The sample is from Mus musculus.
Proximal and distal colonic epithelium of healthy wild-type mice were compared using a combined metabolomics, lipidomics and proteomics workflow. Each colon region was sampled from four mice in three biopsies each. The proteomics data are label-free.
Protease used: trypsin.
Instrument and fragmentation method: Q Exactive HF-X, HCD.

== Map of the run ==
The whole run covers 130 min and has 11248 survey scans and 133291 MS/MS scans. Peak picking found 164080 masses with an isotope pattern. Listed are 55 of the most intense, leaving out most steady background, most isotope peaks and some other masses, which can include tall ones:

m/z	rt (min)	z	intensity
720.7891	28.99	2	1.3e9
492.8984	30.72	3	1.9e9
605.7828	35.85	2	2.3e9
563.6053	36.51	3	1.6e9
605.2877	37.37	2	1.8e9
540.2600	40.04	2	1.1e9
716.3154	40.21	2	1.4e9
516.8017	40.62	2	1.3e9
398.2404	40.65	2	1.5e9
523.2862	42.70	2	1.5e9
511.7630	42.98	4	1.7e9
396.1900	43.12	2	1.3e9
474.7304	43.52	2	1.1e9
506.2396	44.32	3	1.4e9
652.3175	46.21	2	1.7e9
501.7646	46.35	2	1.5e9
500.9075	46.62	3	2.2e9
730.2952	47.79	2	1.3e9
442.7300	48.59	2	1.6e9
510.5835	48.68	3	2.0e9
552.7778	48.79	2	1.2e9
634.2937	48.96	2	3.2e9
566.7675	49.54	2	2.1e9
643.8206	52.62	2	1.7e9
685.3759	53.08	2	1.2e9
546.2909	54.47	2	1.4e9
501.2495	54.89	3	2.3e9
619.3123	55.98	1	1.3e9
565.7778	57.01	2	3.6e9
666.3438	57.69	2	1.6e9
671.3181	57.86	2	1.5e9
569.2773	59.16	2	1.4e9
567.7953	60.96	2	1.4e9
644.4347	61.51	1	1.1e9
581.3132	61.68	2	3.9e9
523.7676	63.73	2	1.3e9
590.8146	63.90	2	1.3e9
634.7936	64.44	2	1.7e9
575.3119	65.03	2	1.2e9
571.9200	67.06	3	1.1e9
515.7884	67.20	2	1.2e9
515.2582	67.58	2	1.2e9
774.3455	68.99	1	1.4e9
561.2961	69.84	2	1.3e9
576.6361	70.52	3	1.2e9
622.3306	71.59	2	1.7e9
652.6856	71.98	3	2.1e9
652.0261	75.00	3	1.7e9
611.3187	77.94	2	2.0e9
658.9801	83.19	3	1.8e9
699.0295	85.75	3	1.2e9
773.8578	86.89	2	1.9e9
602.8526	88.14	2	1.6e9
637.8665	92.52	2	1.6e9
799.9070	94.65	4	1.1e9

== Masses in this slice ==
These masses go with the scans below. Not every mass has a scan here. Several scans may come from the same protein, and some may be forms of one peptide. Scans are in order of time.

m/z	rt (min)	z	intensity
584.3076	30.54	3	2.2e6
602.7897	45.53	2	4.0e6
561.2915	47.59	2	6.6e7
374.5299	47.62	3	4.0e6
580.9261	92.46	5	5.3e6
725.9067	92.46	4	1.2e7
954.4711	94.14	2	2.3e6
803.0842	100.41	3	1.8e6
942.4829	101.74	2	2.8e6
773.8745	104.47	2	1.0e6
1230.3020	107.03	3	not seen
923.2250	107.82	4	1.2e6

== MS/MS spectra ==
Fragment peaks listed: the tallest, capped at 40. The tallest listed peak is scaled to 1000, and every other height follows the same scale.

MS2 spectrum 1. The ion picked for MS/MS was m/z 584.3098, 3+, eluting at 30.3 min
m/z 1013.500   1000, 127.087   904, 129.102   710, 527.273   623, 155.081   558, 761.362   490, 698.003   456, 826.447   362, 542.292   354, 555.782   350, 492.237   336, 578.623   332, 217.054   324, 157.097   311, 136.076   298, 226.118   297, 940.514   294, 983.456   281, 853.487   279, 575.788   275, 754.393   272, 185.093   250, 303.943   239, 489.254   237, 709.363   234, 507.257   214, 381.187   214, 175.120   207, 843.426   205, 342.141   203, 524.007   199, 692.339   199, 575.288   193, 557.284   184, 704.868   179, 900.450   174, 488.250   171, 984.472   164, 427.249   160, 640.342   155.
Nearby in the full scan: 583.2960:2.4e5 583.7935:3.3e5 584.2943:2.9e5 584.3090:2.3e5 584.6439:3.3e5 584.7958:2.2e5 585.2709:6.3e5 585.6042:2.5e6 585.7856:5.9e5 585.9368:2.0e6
Assignments: y(1) (175.12); b(2)-H2O (226.12); y(7)^2 (427.25); precursor-NH3^3 (578.62); y(11)^2 (640.34); y(12)^2 (704.87); y(13)^2 (754.39); y(7) (853.49); y(8) (940.51)
Proposed sequence: DKVENPQSPENKPLR [fairly high, 90%]

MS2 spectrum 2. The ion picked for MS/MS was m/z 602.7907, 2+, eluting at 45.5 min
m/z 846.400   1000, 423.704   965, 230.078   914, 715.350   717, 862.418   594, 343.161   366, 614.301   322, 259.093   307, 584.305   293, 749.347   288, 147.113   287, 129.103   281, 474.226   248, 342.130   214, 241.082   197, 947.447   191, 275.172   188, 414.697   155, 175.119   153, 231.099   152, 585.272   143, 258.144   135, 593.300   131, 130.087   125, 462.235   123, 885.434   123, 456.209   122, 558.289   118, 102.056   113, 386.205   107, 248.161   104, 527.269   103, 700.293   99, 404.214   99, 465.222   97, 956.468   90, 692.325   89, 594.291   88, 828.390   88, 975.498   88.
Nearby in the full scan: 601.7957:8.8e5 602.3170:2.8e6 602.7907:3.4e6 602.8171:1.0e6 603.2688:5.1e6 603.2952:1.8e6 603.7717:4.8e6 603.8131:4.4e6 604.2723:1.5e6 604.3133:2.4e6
Assignments: y(1) (175.12); b(2) (230.08); b(3) (343.16); y(5) (527.27); y(6) (614.30); y(7) (715.35); y(8) (862.42); y(9) (975.50)
Proposed sequence: NN[Deamidated]LFTSSAGHR [low, 55%]; or N[Deamidated]NLFTSSAGHR [low, 45%]

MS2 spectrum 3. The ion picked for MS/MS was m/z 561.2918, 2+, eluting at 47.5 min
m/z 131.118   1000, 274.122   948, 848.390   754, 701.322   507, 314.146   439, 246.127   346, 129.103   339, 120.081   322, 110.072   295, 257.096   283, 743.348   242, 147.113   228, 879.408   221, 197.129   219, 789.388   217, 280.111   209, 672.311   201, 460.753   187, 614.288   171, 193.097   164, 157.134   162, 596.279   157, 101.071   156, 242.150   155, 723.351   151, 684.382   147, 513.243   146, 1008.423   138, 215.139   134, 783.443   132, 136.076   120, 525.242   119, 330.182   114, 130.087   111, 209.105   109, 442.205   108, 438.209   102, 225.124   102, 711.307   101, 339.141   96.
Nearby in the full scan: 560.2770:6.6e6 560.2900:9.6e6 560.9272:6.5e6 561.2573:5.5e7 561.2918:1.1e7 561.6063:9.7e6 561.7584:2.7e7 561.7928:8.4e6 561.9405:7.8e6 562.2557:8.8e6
Assignments: imm H (110.07); imm F (120.08); y(1)-H2O (129.10); y(1)-NH3 (130.09); y(1) (147.11); b(3) (339.14); b(4) (438.21); y(8)^2 (460.75); y(6) (684.38); y(7) (783.44)
Proposed sequence: NSHVFFATAK [fairly high, 90%]

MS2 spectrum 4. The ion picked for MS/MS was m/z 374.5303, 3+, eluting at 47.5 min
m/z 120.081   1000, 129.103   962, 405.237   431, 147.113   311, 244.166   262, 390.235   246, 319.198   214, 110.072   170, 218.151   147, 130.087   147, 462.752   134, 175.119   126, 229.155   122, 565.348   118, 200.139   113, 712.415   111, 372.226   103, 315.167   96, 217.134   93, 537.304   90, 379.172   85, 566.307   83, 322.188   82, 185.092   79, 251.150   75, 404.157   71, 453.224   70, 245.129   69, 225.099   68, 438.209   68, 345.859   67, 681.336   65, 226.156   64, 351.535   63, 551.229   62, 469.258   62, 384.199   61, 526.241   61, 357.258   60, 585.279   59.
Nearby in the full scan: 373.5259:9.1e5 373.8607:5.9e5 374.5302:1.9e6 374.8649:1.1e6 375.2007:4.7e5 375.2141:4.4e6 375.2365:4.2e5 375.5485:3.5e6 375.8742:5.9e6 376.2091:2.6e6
Assignments: imm H (110.07); imm F (120.08); y(1)-H2O (129.10); y(1)-NH3 (130.09); y(1) (147.11); y(2)-H2O (200.14); y(2) (218.15); internal-SH (225.10); y(3) (319.20); y(4)-H2O (372.23); y(4) (390.24); b(4) (438.21); y(5) (537.30); b(5) (585.28)
Proposed sequence: NSHVFFATAK [high, 99%]

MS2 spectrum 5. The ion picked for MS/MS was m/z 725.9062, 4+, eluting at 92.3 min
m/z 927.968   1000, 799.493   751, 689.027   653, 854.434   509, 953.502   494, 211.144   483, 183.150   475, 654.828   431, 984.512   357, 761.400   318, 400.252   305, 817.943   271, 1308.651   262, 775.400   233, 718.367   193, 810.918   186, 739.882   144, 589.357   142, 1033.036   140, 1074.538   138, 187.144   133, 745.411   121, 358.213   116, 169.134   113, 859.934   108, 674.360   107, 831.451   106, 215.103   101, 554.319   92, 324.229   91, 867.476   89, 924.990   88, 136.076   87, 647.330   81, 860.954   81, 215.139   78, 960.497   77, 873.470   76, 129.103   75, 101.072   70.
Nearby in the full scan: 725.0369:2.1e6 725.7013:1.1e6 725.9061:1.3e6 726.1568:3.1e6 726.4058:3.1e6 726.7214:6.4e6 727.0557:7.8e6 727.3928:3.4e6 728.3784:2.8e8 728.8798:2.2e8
Assignments: imm Q (101.07); y(1)-H2O (129.10); y(7)^2 (400.25); internal-PITIE (554.32); y(5) (589.36); b(15)^2 (761.40); y(7) (799.49); b(16)^2 (817.94); b(17)^2 (867.48); b(18)^2 (924.99); b(19)^2 (953.50)
Proposed sequence: AVHHLQLAALDSHGAIVDGPVPITIEVK [fairly high, 90%]
Likely co-fragmented peptide: IPIFSAAGLPHNEIAAQIC[Carbamidomethyl]R, charge 3, m/z 726.72; its peaks: b(2) (211.14); b(3) (324.23); y(5) (647.33); y(6) (718.37); y(7) (831.45); y(8) (960.50); y(9) (1074.54); y(11) (1308.65)

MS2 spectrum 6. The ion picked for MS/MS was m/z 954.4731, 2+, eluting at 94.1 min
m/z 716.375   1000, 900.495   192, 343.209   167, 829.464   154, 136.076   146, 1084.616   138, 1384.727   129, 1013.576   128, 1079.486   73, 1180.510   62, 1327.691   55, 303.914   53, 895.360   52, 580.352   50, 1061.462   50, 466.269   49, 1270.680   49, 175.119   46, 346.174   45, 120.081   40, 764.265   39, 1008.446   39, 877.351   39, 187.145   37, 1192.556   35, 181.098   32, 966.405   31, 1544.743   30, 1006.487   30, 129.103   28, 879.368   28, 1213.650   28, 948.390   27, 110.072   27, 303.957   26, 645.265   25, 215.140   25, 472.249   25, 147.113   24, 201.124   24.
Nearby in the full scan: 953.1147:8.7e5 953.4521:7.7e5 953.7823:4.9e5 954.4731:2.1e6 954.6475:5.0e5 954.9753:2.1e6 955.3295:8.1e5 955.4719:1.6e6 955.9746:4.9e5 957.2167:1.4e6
Assignments: imm F (120.08); imm Y (136.08); y(1) (175.12); b(2) (201.12); y(3) (343.21); b(3)-H2O (346.17); y(4) (472.25); y(6) (716.38); y(7) (829.46); b(9)-H2O (877.35); b(9) (895.36); y(8) (900.50); b(10) (1008.45); y(9) (1013.58); b(11)-H2O (1061.46); b(11) (1079.49); y(10) (1084.62); b(12) (1192.56); y(11) (1213.65); y(12) (1270.68); y(13) (1327.69); y(14) (1384.73); y(15) (1544.74)
Proposed sequence: LSYC[Carbamidomethyl]GGGEALAIPFEPAR [high, 99%]

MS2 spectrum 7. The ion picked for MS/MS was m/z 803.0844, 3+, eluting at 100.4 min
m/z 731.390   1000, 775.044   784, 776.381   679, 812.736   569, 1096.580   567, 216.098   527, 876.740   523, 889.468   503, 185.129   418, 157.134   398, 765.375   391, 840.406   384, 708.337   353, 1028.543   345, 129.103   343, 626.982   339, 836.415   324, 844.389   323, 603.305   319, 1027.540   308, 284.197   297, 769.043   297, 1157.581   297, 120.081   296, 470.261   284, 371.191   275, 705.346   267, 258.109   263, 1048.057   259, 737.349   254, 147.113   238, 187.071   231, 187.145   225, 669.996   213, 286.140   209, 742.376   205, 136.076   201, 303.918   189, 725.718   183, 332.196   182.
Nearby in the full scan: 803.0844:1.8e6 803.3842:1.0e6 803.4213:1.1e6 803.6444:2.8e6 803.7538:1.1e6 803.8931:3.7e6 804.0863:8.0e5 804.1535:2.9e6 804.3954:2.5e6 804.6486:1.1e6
Assignments: imm F (120.08); y(1)-H2O (129.10); y(1) (147.11); b(2) (216.10); y(20)^3 (731.39); y(19)^2 (1048.06); y(20)^2 (1096.58)
Proposed sequence: TNPPAVTFELTGETDGIFKIEK [low, 60%]; or none of these [low, 40%]

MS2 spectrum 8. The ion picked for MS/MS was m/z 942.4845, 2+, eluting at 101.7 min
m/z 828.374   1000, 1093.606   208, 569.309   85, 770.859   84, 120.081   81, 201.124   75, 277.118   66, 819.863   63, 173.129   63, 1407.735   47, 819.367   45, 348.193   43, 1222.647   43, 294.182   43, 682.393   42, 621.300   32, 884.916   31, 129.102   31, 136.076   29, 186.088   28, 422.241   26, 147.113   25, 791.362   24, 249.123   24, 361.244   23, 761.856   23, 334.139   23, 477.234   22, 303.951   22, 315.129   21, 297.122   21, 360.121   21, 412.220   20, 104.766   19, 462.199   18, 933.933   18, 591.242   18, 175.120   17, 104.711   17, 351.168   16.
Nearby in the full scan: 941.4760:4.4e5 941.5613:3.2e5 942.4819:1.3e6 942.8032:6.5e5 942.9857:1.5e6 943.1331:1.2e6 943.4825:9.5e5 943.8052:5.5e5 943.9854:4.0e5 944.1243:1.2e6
Assignments: imm F (120.08); y(1)-H2O (129.10); y(1) (147.11); a(2) (173.13); b(2) (201.12); y(2) (294.18); internal-EGQ-H2O (297.12); internal-EGQ (315.13); internal-FEG (334.14); b(3) (348.19); internal-PSQV (412.22); y(3) (422.24); internal-FEGQ (462.20); b(4) (477.23); y(4) (569.31); y(5) (682.39); b(7) (791.36); y(9) (1093.61); y(10) (1222.65); y(12) (1407.74)
Proposed sequence: SIFEGQEPSQVIFQFK [high, 99%]

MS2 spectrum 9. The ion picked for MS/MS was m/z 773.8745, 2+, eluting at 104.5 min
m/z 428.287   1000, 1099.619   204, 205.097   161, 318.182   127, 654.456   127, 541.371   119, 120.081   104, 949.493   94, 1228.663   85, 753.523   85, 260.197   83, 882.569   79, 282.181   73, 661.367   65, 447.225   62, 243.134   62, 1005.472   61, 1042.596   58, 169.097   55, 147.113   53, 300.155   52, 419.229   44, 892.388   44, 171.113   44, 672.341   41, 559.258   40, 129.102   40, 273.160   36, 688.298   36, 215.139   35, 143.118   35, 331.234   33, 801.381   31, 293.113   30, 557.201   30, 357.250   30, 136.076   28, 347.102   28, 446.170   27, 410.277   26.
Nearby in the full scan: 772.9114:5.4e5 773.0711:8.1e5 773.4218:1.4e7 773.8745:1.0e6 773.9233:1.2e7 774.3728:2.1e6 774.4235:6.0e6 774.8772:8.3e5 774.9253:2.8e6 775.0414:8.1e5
Assignments: imm F (120.08); imm Y (136.08); b(2) (293.11); y(8) (949.49)
Proposed sequence: YEASFPFLSLC[Carbamidomethyl]GR [low, 60%]; or none of these [low, 40%]
Likely co-fragmented peptide: FGLEGC[Carbamidomethyl]EVLIPALK, charge 2, m/z 773.42; its peaks: y(1) (147.11); b(2) (205.10); y(2) (260.20); b(3) (318.18); y(3) (331.23); y(4) (428.29); b(4) (447.23); y(5) (541.37); y(6) (654.46); y(7) (753.52); y(8) (882.57); b(8) (892.39); b(9) (1005.47); y(9) (1042.60); y(10) (1099.62); y(11) (1228.66)

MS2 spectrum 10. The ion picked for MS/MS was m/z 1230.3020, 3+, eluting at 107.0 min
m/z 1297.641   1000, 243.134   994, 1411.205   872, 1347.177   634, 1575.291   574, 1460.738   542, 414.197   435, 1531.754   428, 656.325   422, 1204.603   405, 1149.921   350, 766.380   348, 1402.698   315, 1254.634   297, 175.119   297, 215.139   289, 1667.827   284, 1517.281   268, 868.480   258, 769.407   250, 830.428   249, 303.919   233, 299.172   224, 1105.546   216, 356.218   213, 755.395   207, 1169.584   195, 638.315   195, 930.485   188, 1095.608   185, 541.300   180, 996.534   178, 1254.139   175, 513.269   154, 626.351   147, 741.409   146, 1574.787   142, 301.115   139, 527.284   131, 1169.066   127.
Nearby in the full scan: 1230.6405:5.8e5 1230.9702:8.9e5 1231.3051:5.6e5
Assignments: y(1) (175.12); a(2) (215.14); b(2) (243.13); internal-IGQ (299.17); internal-GQD (301.12); b(3) (356.22); internal-IGQD (414.20); b(5) (541.30); b(6)-H2O (638.32); b(6) (656.33); a(7) (741.41); y(12)^2 (766.38); b(7) (769.41); y(13)^2 (830.43); b(8) (868.48); y(15)^2 (930.49); b(9) (996.53); b(10) (1095.61); y(19)^2 (1169.07); y(20)^2 (1204.60); y(21)^2 (1254.14); y(21)^2+i (1254.63); y(22)^2 (1297.64); y(23)^2 (1347.18); y(24)-NH3^2 (1402.70); y(24)^2 (1411.21); y(25)^2 (1460.74); y(26)^2 (1517.28); y(12) (1531.75); y(27)^2 (1574.79)
Proposed sequence: LEIGQDLVQVSVAQYADTVKPEFYLNSYTNKR [fairly high, 90%]

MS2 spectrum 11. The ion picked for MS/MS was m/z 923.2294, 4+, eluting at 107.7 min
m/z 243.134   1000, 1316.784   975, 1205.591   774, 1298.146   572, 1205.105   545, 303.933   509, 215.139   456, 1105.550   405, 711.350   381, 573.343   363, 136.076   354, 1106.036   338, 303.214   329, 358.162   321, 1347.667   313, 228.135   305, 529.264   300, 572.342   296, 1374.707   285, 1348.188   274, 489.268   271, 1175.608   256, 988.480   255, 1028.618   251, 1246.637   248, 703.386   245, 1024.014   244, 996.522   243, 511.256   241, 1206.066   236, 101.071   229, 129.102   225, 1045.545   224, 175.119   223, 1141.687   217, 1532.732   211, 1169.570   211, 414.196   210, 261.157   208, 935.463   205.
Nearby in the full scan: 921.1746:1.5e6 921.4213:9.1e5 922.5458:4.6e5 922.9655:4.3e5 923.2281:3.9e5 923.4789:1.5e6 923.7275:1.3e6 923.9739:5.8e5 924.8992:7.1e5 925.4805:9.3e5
Compared with scan 10, the neutral mass is about 1.00 Da heavier. The peaks in common include scan 10's b(2), b(9) and y(1). Shifted by that mass, divided by the ion's charge: that scan's y(12) to 1532.73, y(19)^2 to 1169.57, y(20)^2 to 1205.11, y(22)^2 to 1298.15.
Assignments: imm Q (101.07); imm Y (136.08); y(1) (175.12); a(2) (215.14); b(2) (243.13); y(2) (303.21); internal-IGQD (414.20); y(16)^2 (988.48); b(9) (996.52); y(17)^2 (1024.01); y(18)^2 (1105.55); y(19)^2 (1169.57); y(20)^2 (1205.11); y(22)^2 (1298.15); b(24)^2 (1347.67); y(12) (1532.73)
Proposed sequence: LEIGQDLVQVSVAQYADTVKPEFYLNSYTN[Deamidated]KR [medium, 70%]; or LEIGQDLVQVSVAQYADTVKPEFYLN[Deamidated]SYTNKR [very low, 15%]; or none of these [very low, 15%]

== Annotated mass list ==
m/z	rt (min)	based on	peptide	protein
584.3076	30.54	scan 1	DKVENPQSPENKPLR	Cdh17
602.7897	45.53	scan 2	NN[Deamidated]LFTSSAGHR (site uncertain)	Col6a3
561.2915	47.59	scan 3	NSHVFFATAK	Cdh17
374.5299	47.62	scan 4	NSHVFFATAK	Cdh17
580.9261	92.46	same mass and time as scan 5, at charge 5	AVHHLQLAALDSHGAIVDGPVPITIEVK	Cdh17
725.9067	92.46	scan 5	AVHHLQLAALDSHGAIVDGPVPITIEVK	Cdh17
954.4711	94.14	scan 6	LSYC[Carbamidomethyl]GGGEALAIPFEPAR	UPF0598 protein C8orf82 homolog (Q8VE95)
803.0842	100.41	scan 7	TNPPAVTFELTGETDGIFKIEK (uncertain)	Cdh17, if the peptide is right
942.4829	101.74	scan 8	SIFEGQEPSQVIFQFK	Cdh17
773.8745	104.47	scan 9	YEASFPFLSLC[Carbamidomethyl]GR (uncertain)	UPF0598 protein C8orf82 homolog (Q8VE95), if the peptide is right
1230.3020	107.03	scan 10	LEIGQDLVQVSVAQYADTVKPEFYLNSYTNKR	Col6a3
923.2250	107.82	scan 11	LEIGQDLVQVSVAQYADTVKPEFYLNSYTN[Deamidated]KR (site uncertain)	Col6a3

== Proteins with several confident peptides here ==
- Scans 1, 3, 4, 5 and 8: 4 peptides of Cadherin-17 (Cdh17, Q9R100). These scans cover residues 36-51, 89-116, 303-312 and 812-826 of its 827 residues. Scan 7 may belong here too.
- Scans 2, 10 and 11: 2 peptides of Collagen alpha-3(VI) chain (Col6a3, E9PWQ3). These scans cover residues 474-505 and 533-543 of its 3284 residues.